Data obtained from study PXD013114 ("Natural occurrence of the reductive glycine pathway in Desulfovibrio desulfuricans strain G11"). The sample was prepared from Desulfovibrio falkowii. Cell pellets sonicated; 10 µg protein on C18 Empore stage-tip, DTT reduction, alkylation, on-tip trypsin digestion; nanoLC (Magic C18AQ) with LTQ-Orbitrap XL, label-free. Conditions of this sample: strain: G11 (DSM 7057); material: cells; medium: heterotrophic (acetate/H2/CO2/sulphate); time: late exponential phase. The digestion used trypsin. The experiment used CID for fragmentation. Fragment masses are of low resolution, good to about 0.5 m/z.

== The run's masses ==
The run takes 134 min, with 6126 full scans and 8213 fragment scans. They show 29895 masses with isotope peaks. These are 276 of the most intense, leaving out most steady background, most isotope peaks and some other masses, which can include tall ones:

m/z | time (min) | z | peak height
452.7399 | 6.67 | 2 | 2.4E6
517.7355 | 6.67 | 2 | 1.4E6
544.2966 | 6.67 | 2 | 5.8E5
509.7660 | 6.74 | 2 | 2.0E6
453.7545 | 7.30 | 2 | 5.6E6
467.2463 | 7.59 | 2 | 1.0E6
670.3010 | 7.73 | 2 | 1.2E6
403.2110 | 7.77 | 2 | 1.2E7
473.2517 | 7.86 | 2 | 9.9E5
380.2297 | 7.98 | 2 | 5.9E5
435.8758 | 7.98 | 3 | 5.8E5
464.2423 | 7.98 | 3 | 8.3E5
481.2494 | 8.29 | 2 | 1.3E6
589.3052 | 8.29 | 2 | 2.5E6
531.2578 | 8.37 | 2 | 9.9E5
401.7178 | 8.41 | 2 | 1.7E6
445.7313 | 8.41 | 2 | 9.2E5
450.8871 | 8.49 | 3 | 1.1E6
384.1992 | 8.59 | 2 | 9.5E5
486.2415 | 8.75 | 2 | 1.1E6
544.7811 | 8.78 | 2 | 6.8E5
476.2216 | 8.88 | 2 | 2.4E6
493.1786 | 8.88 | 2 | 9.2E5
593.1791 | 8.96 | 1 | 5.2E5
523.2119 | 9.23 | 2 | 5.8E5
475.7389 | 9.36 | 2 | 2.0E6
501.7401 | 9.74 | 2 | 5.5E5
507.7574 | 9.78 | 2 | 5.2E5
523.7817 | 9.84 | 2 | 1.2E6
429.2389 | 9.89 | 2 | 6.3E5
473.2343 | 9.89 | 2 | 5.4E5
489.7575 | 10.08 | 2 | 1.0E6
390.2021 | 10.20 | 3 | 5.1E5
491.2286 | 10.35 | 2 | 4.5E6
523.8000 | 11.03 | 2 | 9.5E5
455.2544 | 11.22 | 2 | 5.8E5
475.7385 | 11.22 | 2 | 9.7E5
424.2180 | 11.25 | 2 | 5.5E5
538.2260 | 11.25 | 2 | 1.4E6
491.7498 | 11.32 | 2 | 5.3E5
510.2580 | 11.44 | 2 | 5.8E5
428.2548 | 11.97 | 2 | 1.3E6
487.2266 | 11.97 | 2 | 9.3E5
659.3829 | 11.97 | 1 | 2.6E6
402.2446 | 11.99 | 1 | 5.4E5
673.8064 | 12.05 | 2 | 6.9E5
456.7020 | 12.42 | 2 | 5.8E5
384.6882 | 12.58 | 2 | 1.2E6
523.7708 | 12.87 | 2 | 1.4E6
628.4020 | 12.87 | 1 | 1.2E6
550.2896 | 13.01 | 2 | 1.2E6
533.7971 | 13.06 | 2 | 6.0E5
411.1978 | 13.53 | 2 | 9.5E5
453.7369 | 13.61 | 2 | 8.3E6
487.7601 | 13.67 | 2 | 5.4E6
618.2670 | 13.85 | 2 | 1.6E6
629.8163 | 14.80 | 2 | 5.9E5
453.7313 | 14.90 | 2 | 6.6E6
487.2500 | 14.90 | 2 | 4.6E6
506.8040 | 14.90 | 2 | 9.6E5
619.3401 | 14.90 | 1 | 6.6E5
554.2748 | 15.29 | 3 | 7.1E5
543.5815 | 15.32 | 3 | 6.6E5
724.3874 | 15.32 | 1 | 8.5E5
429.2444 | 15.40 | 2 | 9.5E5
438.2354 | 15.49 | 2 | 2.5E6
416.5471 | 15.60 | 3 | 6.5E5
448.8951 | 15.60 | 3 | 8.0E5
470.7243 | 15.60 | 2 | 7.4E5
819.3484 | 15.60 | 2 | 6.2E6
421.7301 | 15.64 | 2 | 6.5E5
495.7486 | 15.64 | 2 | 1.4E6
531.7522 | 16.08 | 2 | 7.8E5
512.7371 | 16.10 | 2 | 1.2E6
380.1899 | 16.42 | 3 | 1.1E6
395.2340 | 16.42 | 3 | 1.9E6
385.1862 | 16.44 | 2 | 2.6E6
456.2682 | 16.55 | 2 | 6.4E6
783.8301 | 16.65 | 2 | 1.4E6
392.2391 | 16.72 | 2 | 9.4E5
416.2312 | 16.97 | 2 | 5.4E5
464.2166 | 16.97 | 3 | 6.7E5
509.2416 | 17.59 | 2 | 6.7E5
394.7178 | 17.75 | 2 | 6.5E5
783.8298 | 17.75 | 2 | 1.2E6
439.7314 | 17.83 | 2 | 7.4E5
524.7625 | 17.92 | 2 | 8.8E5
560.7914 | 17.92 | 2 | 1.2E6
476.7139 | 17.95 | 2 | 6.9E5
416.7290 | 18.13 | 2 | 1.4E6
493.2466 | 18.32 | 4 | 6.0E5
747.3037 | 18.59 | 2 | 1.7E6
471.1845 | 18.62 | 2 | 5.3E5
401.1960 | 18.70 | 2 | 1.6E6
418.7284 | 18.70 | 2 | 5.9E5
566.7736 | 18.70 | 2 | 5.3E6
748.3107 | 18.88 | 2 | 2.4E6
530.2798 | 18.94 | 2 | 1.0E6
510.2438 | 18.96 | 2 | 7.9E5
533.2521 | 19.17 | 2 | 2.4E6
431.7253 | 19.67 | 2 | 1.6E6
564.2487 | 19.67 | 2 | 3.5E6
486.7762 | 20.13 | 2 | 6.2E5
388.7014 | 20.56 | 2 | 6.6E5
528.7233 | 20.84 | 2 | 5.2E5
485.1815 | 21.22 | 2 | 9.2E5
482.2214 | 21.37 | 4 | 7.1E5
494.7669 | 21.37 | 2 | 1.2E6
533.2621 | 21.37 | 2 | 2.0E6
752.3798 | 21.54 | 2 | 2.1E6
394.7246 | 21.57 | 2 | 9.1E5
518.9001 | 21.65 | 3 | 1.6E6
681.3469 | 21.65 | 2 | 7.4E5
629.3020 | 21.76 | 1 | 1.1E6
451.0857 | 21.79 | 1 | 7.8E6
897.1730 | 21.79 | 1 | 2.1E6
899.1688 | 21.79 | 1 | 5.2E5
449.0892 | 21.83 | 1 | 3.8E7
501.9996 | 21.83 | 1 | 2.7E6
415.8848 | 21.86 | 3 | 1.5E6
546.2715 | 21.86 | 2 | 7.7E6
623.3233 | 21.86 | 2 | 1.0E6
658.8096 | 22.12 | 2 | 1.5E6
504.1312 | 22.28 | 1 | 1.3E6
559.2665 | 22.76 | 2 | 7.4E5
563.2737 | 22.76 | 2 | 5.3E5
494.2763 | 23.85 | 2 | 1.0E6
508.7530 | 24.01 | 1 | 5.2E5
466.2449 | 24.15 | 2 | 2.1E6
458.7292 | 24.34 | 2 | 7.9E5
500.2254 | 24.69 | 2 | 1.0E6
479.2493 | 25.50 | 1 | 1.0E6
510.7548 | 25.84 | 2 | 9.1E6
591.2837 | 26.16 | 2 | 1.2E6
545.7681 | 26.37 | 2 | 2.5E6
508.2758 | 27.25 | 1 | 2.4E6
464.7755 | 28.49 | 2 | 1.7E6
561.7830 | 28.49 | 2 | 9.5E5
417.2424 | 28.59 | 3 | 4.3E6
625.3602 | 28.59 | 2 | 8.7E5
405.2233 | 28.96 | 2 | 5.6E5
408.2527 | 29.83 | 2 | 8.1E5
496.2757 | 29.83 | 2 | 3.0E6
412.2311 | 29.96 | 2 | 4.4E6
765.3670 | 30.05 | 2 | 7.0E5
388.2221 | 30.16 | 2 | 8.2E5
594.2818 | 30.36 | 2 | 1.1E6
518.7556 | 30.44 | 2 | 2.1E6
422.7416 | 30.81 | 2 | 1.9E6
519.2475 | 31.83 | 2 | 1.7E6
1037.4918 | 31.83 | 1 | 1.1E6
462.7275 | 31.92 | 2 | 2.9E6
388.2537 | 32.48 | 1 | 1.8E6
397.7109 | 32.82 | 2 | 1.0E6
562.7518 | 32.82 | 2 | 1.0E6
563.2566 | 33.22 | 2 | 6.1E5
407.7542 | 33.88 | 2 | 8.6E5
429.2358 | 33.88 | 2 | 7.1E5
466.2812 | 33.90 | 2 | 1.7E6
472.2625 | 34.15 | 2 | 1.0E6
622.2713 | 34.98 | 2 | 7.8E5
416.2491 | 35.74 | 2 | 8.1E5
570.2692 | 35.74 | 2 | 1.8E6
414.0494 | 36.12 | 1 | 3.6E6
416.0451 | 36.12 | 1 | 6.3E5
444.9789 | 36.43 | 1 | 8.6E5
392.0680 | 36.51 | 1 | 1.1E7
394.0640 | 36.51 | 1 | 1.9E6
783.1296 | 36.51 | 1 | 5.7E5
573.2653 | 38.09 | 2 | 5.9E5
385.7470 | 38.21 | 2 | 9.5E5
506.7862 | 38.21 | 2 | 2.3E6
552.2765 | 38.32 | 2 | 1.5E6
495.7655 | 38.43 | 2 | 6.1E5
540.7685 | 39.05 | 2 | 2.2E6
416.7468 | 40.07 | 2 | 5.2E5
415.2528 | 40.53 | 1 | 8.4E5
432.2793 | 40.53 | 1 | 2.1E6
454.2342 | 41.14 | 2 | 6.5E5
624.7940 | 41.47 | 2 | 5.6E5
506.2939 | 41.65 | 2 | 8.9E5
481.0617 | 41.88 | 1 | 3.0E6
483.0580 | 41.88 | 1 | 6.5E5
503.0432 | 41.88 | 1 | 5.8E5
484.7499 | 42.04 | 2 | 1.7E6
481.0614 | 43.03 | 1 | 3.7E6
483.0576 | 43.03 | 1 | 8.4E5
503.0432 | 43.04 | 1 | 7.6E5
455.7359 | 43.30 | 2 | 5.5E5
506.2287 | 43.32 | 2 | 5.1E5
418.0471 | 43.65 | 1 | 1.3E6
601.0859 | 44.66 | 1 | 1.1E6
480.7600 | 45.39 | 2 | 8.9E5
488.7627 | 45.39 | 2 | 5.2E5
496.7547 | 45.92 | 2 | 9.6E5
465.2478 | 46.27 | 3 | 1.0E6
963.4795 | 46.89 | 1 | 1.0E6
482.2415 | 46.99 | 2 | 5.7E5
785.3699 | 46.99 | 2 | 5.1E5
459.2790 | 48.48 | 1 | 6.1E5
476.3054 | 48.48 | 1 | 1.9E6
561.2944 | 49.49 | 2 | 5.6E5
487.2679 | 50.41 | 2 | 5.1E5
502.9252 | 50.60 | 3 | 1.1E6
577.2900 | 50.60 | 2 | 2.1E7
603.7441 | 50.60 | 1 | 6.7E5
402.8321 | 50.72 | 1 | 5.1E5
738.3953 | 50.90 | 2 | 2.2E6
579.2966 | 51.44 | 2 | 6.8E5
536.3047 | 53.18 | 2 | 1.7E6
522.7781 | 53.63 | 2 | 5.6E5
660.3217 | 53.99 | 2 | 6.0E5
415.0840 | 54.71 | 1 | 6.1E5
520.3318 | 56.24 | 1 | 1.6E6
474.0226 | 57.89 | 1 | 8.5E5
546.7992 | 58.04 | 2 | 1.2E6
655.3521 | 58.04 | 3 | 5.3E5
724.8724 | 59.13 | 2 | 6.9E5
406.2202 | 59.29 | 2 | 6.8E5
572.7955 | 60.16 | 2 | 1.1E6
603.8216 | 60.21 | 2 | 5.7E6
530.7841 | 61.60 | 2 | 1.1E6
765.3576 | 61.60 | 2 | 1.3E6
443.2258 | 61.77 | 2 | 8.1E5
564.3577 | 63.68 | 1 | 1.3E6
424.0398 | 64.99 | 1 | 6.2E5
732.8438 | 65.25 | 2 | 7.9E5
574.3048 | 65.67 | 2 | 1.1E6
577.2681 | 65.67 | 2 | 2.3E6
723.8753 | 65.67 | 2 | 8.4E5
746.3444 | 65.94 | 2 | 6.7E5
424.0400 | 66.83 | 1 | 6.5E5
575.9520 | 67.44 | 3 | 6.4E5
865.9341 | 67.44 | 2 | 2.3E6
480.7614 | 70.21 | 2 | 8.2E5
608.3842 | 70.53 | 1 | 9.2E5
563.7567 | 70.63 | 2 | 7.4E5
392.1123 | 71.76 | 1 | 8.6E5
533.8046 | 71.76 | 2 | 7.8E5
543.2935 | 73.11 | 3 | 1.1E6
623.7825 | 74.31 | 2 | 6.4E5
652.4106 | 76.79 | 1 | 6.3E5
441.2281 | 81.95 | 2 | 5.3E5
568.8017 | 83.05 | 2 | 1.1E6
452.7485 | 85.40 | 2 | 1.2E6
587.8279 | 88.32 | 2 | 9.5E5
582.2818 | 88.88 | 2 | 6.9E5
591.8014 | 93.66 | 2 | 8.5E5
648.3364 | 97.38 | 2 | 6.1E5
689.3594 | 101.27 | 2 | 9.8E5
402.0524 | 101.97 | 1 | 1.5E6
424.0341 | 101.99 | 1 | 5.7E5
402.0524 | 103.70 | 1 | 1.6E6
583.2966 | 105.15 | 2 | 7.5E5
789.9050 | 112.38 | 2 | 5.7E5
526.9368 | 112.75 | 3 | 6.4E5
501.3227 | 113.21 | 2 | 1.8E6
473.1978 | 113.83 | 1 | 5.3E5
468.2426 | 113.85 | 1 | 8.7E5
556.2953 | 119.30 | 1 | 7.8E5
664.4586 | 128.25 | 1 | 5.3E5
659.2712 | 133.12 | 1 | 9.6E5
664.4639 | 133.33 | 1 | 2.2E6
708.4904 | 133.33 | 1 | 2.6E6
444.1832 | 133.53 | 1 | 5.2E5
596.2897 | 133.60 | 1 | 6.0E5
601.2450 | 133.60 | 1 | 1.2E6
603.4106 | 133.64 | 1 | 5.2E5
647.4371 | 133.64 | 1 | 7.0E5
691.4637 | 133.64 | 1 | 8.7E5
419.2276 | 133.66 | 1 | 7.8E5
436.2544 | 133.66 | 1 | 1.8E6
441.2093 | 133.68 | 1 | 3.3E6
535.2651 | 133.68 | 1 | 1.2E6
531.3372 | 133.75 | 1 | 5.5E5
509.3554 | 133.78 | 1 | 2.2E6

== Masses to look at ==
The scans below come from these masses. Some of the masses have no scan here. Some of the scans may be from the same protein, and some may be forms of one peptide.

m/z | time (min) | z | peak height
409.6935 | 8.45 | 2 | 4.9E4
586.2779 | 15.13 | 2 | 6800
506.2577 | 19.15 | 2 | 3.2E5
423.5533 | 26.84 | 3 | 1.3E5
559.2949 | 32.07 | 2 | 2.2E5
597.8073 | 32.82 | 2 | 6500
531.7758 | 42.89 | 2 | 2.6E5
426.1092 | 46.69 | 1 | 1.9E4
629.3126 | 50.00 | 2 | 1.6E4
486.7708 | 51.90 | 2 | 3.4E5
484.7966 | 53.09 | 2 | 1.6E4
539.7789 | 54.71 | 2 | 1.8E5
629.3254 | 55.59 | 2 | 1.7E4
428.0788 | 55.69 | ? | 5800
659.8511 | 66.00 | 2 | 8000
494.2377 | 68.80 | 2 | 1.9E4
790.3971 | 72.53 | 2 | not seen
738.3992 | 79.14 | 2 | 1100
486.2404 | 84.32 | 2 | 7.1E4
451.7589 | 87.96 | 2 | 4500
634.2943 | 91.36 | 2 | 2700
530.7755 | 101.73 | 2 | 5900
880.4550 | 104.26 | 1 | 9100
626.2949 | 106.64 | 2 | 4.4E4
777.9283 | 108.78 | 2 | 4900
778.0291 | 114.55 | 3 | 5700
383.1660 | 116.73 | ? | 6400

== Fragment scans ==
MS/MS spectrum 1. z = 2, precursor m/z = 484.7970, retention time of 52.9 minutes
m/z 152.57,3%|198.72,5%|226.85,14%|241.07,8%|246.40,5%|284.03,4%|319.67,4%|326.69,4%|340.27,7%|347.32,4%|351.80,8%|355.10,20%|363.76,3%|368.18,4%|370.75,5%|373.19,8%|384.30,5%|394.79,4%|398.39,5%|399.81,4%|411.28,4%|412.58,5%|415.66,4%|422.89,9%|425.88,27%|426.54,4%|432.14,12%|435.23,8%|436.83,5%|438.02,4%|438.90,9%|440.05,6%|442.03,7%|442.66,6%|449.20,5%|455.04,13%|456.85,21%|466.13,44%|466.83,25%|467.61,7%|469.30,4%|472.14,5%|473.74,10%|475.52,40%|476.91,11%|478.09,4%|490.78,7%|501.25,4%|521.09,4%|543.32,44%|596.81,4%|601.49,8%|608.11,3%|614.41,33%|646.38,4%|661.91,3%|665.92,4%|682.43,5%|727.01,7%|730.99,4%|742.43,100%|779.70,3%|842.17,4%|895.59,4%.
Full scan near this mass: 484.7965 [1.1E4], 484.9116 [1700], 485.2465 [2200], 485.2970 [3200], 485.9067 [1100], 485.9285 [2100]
Annotated peaks:
  226.85 b2
  284.03 b3
  355.10 b4
  469.30 y4-NH3
  475.52 prec-H2O^2
  543.32 y5
  614.41 y6
  742.43 y8
Top hit: LLGAAGPTLR
Estimated confidence: 0.90
Lower-ranked matches: none in contention

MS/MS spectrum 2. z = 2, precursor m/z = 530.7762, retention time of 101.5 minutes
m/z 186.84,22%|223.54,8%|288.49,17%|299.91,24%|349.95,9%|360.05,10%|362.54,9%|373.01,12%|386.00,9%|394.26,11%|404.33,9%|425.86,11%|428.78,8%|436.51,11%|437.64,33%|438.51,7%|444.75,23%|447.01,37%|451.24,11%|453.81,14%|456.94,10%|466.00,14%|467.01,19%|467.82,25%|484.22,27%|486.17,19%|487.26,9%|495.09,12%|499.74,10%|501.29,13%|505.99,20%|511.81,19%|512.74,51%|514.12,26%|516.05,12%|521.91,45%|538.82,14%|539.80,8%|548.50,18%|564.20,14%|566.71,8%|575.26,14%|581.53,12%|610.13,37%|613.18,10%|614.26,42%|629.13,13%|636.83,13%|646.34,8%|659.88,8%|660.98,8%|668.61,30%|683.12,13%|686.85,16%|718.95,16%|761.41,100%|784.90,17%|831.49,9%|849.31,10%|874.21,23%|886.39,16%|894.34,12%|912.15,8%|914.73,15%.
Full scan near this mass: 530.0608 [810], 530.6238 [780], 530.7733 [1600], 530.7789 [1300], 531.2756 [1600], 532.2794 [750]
Annotated peaks:
  186.84 b2
  299.91 b3
  437.64 y6^2
  447.01 b4
  451.24 y3
  521.91 prec-H2O^2
  610.13 b5
  614.26 y4
  761.41 y5
  874.21 y6
  886.39 b7
Top hit: GELFYYIR
Estimated confidence: 0.99
Lower-ranked matches: none in contention

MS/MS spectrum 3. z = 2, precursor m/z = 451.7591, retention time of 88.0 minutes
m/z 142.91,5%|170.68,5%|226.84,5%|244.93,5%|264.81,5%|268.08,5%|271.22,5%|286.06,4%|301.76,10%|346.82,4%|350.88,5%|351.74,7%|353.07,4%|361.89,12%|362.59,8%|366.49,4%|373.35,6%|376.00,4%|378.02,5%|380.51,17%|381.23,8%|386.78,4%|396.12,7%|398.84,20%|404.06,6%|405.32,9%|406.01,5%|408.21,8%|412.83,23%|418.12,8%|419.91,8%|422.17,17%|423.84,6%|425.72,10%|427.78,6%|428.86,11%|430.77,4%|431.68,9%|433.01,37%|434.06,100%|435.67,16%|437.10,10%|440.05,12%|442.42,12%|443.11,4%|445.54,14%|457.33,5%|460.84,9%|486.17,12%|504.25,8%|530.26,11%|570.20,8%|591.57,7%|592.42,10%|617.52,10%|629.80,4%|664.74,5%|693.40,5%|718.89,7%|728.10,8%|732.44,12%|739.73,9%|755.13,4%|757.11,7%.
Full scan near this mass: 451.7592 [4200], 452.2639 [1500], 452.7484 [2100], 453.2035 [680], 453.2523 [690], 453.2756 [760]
Annotated peaks:
  268.08 b3-H2O
  286.06 b3
  373.35 y3
  381.23 b4-H2O
  504.25 y4
  530.26 b5
  617.52 y5
  732.44 y6
Top hit: GLDLMVVR
Estimated confidence: 0.90
Lower-ranked matches: none in contention

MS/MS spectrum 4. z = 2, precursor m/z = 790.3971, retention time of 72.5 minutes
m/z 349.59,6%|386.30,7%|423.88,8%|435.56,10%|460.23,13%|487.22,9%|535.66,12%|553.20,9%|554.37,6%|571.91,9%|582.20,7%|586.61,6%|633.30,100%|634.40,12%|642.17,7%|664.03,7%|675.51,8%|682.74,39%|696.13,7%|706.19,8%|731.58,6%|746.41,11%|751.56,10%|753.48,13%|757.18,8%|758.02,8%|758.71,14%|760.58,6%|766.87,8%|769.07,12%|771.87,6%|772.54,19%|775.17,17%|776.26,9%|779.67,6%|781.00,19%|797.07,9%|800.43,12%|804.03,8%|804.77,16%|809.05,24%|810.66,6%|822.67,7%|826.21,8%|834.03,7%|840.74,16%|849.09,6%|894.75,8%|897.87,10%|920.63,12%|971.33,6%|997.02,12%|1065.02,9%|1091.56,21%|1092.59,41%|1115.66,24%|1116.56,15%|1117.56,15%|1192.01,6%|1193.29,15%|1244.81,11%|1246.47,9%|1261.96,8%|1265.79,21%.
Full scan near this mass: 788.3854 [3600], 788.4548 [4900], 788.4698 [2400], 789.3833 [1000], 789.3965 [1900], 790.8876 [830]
Annotated peaks: -
Top hit: no reliable match

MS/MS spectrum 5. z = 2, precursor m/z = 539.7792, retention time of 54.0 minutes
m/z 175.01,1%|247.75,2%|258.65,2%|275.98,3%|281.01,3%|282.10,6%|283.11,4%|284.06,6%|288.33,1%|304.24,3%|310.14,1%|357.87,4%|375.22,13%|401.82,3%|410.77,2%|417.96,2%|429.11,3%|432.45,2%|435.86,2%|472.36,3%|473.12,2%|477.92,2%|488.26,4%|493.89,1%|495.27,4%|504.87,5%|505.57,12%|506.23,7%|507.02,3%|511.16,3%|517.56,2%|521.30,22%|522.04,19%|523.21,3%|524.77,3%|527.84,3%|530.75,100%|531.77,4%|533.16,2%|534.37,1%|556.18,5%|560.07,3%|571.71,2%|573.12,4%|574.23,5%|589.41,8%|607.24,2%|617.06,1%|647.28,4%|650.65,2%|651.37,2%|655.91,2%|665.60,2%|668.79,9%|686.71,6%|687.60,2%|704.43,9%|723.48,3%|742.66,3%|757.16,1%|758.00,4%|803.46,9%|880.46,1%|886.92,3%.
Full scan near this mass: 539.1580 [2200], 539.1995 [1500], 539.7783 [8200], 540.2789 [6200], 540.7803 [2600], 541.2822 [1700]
Annotated peaks:
  304.24 y2
  375.22 y3 or b3
  488.26 y4
  530.75 prec-H2O^2
  574.23 b5-NH3
  589.41 y5
  704.43 y6 or b6
  803.46 y7
Top hit: QFVDTLAER
Estimated confidence: 0.99
Lower-ranked matches: none in contention

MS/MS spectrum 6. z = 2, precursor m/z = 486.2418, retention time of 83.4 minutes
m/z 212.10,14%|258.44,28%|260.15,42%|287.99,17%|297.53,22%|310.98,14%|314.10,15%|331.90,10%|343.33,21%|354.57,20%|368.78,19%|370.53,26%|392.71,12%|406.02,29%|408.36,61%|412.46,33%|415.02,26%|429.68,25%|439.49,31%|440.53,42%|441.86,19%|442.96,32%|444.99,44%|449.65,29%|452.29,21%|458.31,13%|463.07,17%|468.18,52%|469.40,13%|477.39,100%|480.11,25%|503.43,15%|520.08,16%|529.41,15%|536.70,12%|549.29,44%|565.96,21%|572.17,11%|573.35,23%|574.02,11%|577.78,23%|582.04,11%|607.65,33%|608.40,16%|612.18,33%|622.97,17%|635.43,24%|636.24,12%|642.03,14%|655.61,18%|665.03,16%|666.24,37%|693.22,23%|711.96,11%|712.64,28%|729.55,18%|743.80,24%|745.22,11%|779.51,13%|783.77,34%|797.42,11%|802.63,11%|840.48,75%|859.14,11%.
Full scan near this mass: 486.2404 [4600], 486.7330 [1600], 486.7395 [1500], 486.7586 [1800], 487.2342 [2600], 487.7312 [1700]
Annotated peaks:
  260.15 b3
  477.39 prec-H2O^2
  549.29 y4
  666.24 b6-H2O
  797.42 b7
  840.48 y7
Top hit: MGAYNFLR
Estimated confidence: 0.99
Lower-ranked matches: none in contention

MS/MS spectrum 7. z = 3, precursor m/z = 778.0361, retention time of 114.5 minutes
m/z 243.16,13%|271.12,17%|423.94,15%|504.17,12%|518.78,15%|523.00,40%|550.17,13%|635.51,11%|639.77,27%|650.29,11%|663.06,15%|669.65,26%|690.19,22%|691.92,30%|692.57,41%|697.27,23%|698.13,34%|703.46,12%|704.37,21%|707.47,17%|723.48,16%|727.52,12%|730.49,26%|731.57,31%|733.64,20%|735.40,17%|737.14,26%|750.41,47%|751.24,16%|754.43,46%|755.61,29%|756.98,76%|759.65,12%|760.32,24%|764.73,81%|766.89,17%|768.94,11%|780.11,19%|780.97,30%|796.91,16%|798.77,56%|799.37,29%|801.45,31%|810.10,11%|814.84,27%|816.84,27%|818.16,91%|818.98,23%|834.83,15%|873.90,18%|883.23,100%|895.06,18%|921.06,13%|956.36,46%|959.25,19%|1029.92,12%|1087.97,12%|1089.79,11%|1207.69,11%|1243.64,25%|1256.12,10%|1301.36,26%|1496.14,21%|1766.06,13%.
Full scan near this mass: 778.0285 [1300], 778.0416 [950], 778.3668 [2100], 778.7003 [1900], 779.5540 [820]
Annotated peaks:
  550.17 b5-H2O
  697.27 b6
  750.41 b7-H2O
  751.24 b7-H2O isotope
  754.43 y13^2
  818.16 y15^2
  883.23 y16^2
  956.36 y17^2
  1029.92 b19^2 or y18^2
  1087.97 y19^2
  1243.64 y11
Top hit: SADFFEAGTYPEITFASSHVR
Estimated confidence: 0.90
Lower-ranked matches: none in contention

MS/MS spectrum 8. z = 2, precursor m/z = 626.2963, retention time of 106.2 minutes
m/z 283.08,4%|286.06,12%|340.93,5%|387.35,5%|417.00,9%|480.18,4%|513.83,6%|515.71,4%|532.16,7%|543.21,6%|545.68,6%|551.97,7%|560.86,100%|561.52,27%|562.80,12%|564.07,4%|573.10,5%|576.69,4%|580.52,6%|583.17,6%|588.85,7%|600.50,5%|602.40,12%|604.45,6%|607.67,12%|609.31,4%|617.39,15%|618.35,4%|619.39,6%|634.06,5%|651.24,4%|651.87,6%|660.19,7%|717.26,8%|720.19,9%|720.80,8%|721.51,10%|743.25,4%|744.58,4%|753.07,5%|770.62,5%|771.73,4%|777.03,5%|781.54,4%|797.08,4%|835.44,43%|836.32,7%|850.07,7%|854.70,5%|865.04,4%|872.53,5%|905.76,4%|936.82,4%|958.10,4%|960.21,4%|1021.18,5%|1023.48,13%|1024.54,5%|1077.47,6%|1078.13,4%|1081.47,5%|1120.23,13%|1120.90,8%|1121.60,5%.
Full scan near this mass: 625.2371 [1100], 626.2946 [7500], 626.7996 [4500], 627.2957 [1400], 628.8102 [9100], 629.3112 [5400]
Annotated peaks:
  286.06 b3
  387.35 y3
  417.00 b4
  532.16 b5
  560.86 y10^2
  617.39 prec-H2O^2
  720.19 y6
  835.44 y7
  836.32 y7 isotope
  1023.48 y9
  1024.54 y9 isotope
  1077.47 b10
  1120.23 y10
Top hit: MPGMDGFEVLR
Estimated confidence: 0.99
Lower-ranked matches: none in contention

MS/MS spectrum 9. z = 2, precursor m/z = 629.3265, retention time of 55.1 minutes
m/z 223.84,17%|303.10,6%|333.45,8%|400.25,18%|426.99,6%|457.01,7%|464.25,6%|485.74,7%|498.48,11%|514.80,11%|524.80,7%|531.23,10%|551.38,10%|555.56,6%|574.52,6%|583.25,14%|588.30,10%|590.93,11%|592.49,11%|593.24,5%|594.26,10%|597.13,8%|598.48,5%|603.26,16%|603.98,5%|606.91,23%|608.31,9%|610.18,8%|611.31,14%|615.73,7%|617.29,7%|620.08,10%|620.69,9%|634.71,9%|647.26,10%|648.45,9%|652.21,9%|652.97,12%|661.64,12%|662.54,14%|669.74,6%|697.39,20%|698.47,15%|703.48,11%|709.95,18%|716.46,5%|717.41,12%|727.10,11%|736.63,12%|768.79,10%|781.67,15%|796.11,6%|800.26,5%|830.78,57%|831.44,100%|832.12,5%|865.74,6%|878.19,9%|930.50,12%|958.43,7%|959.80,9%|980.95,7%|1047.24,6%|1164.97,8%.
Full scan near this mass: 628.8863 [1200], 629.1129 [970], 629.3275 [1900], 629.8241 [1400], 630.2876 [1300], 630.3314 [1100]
Annotated peaks:
  531.23 y4
  588.30 y5
  717.41 y6
  831.44 y7
  930.50 y8
Top hit: EVVVNEGPTWK
Estimated confidence: 0.99
Lower-ranked matches: none in contention

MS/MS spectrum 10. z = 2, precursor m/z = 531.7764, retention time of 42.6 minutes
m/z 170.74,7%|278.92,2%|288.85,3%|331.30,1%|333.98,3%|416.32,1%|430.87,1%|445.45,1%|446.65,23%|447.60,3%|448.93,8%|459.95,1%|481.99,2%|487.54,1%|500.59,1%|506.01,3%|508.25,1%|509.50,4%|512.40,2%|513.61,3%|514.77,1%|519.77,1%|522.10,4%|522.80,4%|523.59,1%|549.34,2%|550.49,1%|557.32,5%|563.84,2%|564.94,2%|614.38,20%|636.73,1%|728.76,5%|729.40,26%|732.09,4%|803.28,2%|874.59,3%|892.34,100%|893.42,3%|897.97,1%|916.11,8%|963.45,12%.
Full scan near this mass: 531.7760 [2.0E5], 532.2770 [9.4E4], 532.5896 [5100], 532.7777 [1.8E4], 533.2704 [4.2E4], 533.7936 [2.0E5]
Annotated peaks:
  170.74 b2
  333.98 b3
  446.65 y8^2
  448.93 b4
  481.99 y9^2
  506.01 b5
  522.80 prec-H2O^2
  557.32 y5
  614.38 y6
  729.40 y7
  732.09 b7
  803.28 b8
  892.34 y8
  893.42 y8 isotope
  916.11 b9
  963.45 y9
Top hit: VAYDGPEALK
Estimated confidence: 0.99
Lower-ranked matches: none in contention

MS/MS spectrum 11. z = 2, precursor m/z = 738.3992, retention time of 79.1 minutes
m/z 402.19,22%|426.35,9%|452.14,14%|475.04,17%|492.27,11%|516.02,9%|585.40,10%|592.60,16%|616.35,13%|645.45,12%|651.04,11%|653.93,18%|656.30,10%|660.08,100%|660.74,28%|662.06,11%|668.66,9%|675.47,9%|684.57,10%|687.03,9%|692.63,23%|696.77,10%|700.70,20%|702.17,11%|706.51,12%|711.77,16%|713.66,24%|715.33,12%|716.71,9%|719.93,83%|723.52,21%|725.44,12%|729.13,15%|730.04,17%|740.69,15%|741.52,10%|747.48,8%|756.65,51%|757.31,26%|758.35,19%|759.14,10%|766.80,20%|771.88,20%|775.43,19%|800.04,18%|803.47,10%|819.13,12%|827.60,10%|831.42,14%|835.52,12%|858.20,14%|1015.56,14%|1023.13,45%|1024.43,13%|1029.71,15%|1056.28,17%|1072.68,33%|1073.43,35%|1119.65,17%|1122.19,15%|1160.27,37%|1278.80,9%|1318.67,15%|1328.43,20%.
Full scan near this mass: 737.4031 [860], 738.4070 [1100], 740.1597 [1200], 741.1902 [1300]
Annotated peaks:
  402.19 y4
  452.14 b5
  660.08 y12^2
  1023.13 y9
  1073.43 b10
  1122.19 y10
  1160.27 b11
  1318.67 y12
  1328.43 b13
Top hit: GVPVVYLESESPAK as its M+1 isotope
Estimated confidence: 0.95
Lower-ranked matches: none in contention

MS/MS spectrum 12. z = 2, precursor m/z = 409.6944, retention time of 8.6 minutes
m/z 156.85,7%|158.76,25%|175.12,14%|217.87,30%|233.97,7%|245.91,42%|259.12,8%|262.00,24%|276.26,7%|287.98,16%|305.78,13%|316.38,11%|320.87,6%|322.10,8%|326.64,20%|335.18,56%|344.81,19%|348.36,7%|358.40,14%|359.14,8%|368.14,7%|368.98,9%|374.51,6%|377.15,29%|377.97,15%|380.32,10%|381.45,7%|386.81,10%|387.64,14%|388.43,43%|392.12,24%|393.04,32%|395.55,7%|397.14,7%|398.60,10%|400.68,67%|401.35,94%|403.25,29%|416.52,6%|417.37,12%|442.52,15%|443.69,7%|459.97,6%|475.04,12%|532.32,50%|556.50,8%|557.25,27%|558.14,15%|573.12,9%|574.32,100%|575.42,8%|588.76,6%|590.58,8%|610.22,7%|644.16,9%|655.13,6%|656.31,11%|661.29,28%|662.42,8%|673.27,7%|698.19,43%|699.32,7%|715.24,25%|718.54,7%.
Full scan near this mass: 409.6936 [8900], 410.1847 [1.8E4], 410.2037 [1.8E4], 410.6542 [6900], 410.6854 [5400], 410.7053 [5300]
Annotated peaks:
  175.12 y1
  233.97 a2
  245.91 y2
  262.00 b2
  359.14 b3-H2O
  377.15 b3
  400.68 prec-H2O^2
  557.25 y5
  573.12 b5
  644.16 b6 or y6
Top hit: C(pam)SDPVAR
Estimated confidence: 0.95
Lower-ranked matches: none in contention

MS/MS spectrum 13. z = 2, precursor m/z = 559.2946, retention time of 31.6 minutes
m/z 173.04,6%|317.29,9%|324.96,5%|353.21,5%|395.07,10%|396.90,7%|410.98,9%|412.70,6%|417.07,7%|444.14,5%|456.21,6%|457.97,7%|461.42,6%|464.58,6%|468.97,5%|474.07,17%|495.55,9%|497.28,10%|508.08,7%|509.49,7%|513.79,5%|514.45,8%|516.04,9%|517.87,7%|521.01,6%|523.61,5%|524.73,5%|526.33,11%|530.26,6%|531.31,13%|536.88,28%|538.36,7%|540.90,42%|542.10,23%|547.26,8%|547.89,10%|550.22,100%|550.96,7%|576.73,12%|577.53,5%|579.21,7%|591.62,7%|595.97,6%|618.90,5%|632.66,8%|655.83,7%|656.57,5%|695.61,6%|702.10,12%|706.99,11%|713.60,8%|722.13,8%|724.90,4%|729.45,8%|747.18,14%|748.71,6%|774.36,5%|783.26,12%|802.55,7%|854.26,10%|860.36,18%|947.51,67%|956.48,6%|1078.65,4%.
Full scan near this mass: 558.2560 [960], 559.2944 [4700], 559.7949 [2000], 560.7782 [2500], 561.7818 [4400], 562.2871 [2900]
Annotated peaks:
  317.29 y3
  353.21 b4-H2O
  474.07 y9^2
  531.31 y5
  550.22 prec-H2O^2
  702.10 b7
  729.45 y7-H2O
  747.18 y7
  783.26 b8-H2O
  854.26 b9-H2O
  860.36 y8
  947.51 y9
Top hit: VASIDTDVAAR
Estimated confidence: 0.99
Lower-ranked matches: none in contention

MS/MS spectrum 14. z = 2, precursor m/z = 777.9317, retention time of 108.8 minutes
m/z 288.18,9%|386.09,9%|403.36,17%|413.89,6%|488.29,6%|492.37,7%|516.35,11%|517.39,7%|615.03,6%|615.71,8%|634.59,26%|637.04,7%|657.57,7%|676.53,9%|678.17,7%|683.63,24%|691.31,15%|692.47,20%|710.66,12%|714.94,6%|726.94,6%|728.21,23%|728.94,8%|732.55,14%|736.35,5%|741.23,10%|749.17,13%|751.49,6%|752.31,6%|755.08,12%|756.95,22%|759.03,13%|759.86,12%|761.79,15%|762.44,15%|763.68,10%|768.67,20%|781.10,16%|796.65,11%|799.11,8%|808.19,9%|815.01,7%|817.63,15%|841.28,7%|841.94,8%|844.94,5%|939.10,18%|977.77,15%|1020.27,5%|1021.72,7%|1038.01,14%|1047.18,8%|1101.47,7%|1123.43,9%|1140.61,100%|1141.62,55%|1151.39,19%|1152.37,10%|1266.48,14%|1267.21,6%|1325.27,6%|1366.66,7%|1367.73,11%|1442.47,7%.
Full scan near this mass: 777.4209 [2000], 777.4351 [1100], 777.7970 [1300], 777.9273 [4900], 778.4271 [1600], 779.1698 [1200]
Annotated peaks:
  288.18 y2
  386.09 a4 or y3-NH3
  413.89 b4
  516.35 y4
  615.03 y5
  634.59 y11^2
  692.47 y12^2
  728.21 y6
  808.19 b8-H2O
  939.10 b9
  1020.27 b10-H2O
  1123.43 y10-NH3 or a11
  1140.61 y10
  1141.62 y10 isotope
  1151.39 b11
  1152.37 b11 isotope
  1266.48 b12
  1366.66 y12-NH3
Top hit: AVDQPTDVIVLDLR as its M+1 isotope
Estimated confidence: 0.99
Lower-ranked matches: none in contention

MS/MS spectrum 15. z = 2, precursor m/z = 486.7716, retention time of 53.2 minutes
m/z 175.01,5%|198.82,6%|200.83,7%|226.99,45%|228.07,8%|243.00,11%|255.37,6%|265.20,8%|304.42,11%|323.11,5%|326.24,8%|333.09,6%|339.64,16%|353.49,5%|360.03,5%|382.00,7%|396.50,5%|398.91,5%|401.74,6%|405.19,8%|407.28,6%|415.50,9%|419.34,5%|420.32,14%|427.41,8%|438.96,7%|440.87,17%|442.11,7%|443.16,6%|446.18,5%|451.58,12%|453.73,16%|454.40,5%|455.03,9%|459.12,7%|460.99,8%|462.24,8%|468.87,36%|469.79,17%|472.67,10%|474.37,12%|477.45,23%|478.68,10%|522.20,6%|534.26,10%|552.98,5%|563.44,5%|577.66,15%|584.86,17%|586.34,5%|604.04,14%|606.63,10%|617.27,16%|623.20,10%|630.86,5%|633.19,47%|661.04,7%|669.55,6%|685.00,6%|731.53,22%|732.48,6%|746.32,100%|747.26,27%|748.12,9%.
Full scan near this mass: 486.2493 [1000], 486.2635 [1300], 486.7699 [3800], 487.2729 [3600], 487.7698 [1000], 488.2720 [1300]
Annotated peaks:
  175.01 y1
  226.99 b2
  419.34 y3
  534.26 y4
  633.19 y5
  746.32 y6
  747.26 y6 isotope
Top hit: ILLVDDER
Estimated confidence: 0.98
Lower-ranked matches: none in contention

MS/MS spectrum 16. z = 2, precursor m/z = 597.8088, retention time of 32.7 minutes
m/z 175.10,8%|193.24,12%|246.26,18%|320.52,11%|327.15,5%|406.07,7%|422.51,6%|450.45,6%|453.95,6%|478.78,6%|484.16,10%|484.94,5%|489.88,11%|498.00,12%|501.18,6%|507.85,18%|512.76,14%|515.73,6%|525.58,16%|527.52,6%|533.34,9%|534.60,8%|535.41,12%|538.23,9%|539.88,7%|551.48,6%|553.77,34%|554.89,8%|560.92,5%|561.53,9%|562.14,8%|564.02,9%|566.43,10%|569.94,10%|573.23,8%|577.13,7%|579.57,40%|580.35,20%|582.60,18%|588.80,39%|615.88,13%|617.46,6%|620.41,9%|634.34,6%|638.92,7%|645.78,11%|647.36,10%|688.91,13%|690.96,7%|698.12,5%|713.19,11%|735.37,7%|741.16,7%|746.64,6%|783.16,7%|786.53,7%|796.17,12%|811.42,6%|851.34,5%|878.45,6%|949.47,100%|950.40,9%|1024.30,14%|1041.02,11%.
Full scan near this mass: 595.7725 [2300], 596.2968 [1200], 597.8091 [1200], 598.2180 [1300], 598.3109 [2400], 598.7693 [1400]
Annotated peaks:
  175.10 y1
  246.26 y2
  484.16 y8^2
  512.76 y9^2
  573.23 b6-H2O
  588.80 prec-H2O^2
  786.53 y7-H2O
  949.47 b9
  950.40 b9 isotope
  1024.30 y9
Top hit: GIGYLSKDDAR
Estimated confidence: 0.60
Lower-ranked matches: other (0.40)

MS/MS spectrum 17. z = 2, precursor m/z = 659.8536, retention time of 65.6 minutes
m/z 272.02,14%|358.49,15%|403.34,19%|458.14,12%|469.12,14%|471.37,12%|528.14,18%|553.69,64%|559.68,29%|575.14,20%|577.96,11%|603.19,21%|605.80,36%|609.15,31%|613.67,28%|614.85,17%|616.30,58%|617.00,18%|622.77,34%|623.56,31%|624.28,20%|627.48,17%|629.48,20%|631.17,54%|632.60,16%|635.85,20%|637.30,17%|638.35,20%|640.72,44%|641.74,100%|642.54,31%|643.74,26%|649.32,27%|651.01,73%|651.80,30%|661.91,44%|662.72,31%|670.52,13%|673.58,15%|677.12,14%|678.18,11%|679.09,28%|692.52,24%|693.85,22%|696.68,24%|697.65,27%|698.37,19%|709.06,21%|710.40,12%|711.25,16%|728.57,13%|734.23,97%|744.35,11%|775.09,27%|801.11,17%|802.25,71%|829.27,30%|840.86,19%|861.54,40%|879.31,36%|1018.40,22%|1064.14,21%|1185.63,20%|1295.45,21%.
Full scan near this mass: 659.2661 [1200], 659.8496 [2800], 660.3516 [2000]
Annotated peaks:
  458.14 b5
  528.14 y6
  603.19 b6-H2O
  609.15 y13^2
  651.01 prec-H2O^2
  698.37 y8
  734.23 b7
  861.54 y9
  1018.40 b11
Top hit: TADAVYLGAVGGPK
Estimated confidence: 0.90
Lower-ranked matches: none in contention

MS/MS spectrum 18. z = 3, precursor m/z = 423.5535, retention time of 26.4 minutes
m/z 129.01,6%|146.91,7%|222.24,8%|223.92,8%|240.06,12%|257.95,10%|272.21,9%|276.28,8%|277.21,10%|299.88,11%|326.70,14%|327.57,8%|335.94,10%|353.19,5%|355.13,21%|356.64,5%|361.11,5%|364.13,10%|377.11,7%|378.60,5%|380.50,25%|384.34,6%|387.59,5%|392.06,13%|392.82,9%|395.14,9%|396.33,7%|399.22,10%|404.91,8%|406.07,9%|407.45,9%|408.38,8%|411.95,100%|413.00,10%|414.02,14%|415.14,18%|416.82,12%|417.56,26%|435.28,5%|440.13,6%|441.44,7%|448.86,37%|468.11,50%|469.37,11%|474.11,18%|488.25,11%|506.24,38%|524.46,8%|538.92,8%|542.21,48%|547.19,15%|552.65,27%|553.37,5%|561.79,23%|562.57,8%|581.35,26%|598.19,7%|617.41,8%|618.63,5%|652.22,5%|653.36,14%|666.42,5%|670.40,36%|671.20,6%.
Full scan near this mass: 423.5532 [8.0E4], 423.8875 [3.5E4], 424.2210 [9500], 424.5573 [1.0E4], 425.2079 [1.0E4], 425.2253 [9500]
Annotated peaks:
  240.06 b2-H2O
  276.28 y2
  335.94 y5^2
  355.13 b3-H2O or b6-H2O^2
  364.13 b6^2
  392.06 y6^2
  395.14 y3-H2O
  417.56 prec-H2O^3
  448.86 y7^2
  506.24 y8^2
  542.21 y4
  670.40 y5
Top hit: EKDILQEHEK
Estimated confidence: 0.99
Lower-ranked matches: none in contention

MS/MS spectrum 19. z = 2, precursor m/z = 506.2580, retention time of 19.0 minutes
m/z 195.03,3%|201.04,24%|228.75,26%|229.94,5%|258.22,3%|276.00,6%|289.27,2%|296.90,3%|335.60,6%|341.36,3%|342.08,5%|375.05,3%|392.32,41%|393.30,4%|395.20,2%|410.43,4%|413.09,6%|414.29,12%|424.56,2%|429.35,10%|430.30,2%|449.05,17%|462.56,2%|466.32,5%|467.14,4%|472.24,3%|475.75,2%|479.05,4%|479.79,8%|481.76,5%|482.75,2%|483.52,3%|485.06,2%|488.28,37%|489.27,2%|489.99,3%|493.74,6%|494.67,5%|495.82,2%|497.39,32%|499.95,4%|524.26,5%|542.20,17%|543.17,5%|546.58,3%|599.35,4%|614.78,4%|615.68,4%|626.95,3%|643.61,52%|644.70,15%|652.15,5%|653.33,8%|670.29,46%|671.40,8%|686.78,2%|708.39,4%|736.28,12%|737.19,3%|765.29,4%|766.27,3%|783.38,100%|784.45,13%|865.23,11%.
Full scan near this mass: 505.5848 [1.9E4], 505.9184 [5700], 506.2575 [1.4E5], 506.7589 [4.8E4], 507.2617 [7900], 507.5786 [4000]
Against scan 18, the neutral mass is about 257.14 Da lighter. Shared peaks include that scan's y2, y4, y5, y6^2 and y7^2.
Annotated peaks:
  201.04 a2
  228.75 b2
  276.00 y2
  342.08 b3
  392.32 y6^2
  395.20 y3-H2O
  413.09 y3
  449.05 y7^2
  497.39 prec-H2O^2
  542.20 y4
  543.17 y4 isotope
  599.35 b5
  652.15 y5-H2O
  653.33 y5-NH3
  670.29 y5
  671.40 y5 isotope
  736.28 b6
  737.19 b6 isotope
  765.29 y6-H2O
  783.38 y6
  784.45 y6 isotope
  865.23 b7
Top hit: DILQEHEK
Estimated confidence: 0.99
Lower-ranked matches: none in contention

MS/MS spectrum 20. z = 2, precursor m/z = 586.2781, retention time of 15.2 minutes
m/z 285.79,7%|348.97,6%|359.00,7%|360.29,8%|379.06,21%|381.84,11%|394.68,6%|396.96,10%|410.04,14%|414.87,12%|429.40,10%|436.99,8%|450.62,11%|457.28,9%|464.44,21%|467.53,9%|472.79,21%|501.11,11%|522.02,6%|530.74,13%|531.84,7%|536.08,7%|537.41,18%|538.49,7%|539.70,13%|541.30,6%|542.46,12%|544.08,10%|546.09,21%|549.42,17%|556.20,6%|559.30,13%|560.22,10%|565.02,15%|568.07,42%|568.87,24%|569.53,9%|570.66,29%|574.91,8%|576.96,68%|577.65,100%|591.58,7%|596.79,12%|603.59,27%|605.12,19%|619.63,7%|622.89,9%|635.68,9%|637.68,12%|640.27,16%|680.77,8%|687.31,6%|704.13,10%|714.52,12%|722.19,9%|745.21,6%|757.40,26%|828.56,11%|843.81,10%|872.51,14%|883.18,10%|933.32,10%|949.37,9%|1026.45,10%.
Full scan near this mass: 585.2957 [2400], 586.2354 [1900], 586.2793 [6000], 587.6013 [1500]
Annotated peaks:
  464.44 y8^2
  522.02 y9^2
  549.42 y4
  577.65 prec-H2O^2
  722.19 b7
  757.40 y6
  828.56 y7
Top hit: EDVAAHVC(pam)TR
Estimated confidence: 0.98
Lower-ranked matches: none in contention

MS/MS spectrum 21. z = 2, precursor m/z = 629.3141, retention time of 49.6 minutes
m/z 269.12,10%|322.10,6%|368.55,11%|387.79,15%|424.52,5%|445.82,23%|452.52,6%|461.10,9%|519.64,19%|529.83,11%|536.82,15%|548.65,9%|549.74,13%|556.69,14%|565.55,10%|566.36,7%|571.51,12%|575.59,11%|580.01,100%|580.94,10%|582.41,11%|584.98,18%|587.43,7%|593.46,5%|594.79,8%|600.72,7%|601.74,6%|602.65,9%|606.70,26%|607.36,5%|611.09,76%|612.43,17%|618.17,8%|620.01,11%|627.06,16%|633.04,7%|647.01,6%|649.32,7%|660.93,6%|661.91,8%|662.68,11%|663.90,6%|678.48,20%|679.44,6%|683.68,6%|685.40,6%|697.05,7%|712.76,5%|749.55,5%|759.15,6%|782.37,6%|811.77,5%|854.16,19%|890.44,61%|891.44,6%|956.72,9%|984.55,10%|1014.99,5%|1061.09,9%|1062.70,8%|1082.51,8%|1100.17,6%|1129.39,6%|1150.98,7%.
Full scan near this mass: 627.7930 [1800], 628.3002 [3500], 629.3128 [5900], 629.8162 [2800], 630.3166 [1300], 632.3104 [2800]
Annotated peaks:
  322.10 y2
  445.82 y8^2
  580.01 y11^2
  678.48 y6
  679.44 y6 isotope
  890.44 y8
  891.44 y8 isotope
Top hit: VPGNPDGEAVFR
Estimated confidence: 0.90
Lower-ranked matches: none in contention

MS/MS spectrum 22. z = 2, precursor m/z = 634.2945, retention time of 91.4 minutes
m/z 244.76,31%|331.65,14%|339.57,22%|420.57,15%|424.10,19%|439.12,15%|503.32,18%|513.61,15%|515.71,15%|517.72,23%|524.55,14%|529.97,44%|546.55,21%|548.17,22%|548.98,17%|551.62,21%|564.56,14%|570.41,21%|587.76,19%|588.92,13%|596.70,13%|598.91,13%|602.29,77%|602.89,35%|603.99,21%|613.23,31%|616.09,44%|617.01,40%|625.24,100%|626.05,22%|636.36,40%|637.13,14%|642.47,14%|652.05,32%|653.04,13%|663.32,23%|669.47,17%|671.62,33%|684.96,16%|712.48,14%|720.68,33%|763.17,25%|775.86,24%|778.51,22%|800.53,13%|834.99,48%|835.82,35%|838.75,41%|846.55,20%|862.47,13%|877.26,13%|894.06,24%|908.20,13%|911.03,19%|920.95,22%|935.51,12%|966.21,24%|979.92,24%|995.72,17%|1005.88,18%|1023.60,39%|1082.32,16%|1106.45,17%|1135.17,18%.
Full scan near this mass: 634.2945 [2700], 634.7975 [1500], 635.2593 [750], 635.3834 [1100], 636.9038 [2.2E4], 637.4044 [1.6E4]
Relative to scan 8, this peptide measures about 16.00 Da heavier. Recurring here: scan 8's y7 and y9. Moved by the same mass: scan 8's b5 to 548.17.
Annotated peaks:
  244.76 b2
  529.97 b5-H2O
  548.17 b5
  625.24 prec-H2O^2
  663.32 y5
  834.99 y7
  966.21 y8
  1023.60 y9
Top hit: M(ox)PGMDGFEVLR
Estimated confidence: 0.90
Lower-ranked matches: MP(ox)GMDGFEVLR (0.05)
Same sequence; the site is what is uncertain.

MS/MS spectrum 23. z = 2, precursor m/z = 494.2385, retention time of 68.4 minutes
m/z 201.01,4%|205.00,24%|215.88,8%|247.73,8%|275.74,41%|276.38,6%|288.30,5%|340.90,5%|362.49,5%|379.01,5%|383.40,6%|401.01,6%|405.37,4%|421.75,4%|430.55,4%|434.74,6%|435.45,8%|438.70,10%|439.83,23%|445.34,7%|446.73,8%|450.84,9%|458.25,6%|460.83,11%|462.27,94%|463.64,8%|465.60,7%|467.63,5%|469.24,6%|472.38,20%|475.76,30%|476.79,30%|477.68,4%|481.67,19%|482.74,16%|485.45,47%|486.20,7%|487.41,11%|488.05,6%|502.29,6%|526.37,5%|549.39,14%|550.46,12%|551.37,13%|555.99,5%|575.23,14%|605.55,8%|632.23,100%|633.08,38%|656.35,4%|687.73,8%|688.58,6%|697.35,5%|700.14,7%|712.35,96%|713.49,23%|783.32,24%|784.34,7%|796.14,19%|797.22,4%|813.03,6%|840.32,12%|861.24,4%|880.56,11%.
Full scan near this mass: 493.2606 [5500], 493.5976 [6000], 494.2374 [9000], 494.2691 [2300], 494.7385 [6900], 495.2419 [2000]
Annotated peaks:
  205.00 b2
  288.30 y2
  485.45 prec-H2O^2
  549.39 y4
  700.14 b6
  712.35 y5
  713.49 y5 isotope
  783.32 y6
  784.34 y6 isotope
  796.14 b7-NH3
  797.22 b7-NH3 isotope
  840.32 y7
Top hit: M(ox)GAYNFLR
Estimated confidence: 0.99
Lower-ranked matches: none in contention

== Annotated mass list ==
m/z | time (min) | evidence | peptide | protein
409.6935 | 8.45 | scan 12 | C(pam)SDPVAR | Iron-sulfur cluster carrier protein (A0ABQ0E7L9)
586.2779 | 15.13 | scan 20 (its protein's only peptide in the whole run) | EDVAAHVC(pam)TR | gatC (rests on one peptide)
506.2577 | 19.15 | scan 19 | DILQEHEK | Response regulator (A0ABQ0E978)
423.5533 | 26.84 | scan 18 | EKDILQEHEK | Response regulator (A0ABQ0E978)
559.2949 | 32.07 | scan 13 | VASIDTDVAAR | YceI family protein (A0ABQ0EC47)
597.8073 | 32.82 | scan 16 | GIGYLSKDDAR (uncertain) | Nickel-dependent hydrogenase large subunit (A0ABQ0E623), if the peptide is right
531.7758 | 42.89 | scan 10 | VAYDGPEALK | Response regulator (A0ABQ0E978)
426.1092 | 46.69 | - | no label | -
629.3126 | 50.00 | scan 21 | VPGNPDGEAVFR | Nickel-dependent hydrogenase large subunit (A0ABQ0E623)
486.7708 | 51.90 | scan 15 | ILLVDDER | Response regulator (A0ABQ0E978)
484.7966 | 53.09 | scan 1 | LLGAAGPTLR | Nickel-dependent hydrogenase large subunit (A0ABQ0E623)
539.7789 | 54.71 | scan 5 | QFVDTLAER | Response regulator (A0ABQ0E978)
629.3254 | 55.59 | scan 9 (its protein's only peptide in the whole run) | EVVVNEGPTWK | rplV (rests on one peptide)
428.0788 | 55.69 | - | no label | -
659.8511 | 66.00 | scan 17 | TADAVYLGAVGGPK | leuB
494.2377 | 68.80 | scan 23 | M(ox)GAYNFLR | Response regulator (A0ABQ0E978)
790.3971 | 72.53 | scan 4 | no label | -
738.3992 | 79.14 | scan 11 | GVPVVYLESESPAK as its M+1 isotope | Iron-sulfur cluster carrier protein (A0ABQ0E7L9)
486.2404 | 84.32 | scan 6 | MGAYNFLR | Response regulator (A0ABQ0E978)
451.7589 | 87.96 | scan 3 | GLDLMVVR | leuB
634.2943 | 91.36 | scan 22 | M(ox)PGMDGFEVLR (site uncertain) | Response regulator (A0ABQ0E978)
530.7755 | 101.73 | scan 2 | GELFYYIR | Nickel-dependent hydrogenase large subunit (A0ABQ0E623)
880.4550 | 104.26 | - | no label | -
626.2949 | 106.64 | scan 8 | MPGMDGFEVLR | Response regulator (A0ABQ0E978)
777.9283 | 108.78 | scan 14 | AVDQPTDVIVLDLR as its M+1 isotope | Response regulator (A0ABQ0E978)
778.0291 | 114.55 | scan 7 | SADFFEAGTYPEITFASSHVR | YceI family protein (A0ABQ0EC47)
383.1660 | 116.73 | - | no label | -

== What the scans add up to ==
- Scans 1, 2 and 21: 3 peptides of Nickel-dependent hydrogenase large subunit (Defa_06480, A0ABQ0E623). These scans cover residues 211-220, 285-296 and 302-309 of its 360 residues. Scan 16 may belong here too.
- Scans 3 and 17: 2 peptides of 3-isopropylmalate dehydrogenase (leuB, A0ABQ0EA55). These scans cover residues 65-78 and 128-135 of its 357 residues.
- Scans 5, 6, 8, 10, 14, 15, 18, 19, 22 and 23: 8 peptides of Response regulator (Defa_17200, A0ABQ0E978). These scans cover residues 8-24, 34-68, 97-104 and 148-157 of its 157 residues.
- Scans 7 and 13: 2 peptides of YceI family protein (Defa_26540, A0ABQ0EC47). These scans cover residues 54-64 and 70-90 of its 171 residues.
- Scans 11 and 12: 2 peptides of Iron-sulfur cluster carrier protein (Defa_11960, A0ABQ0E7L9). These scans cover residues 25-31 and 265-278 of its 304 residues.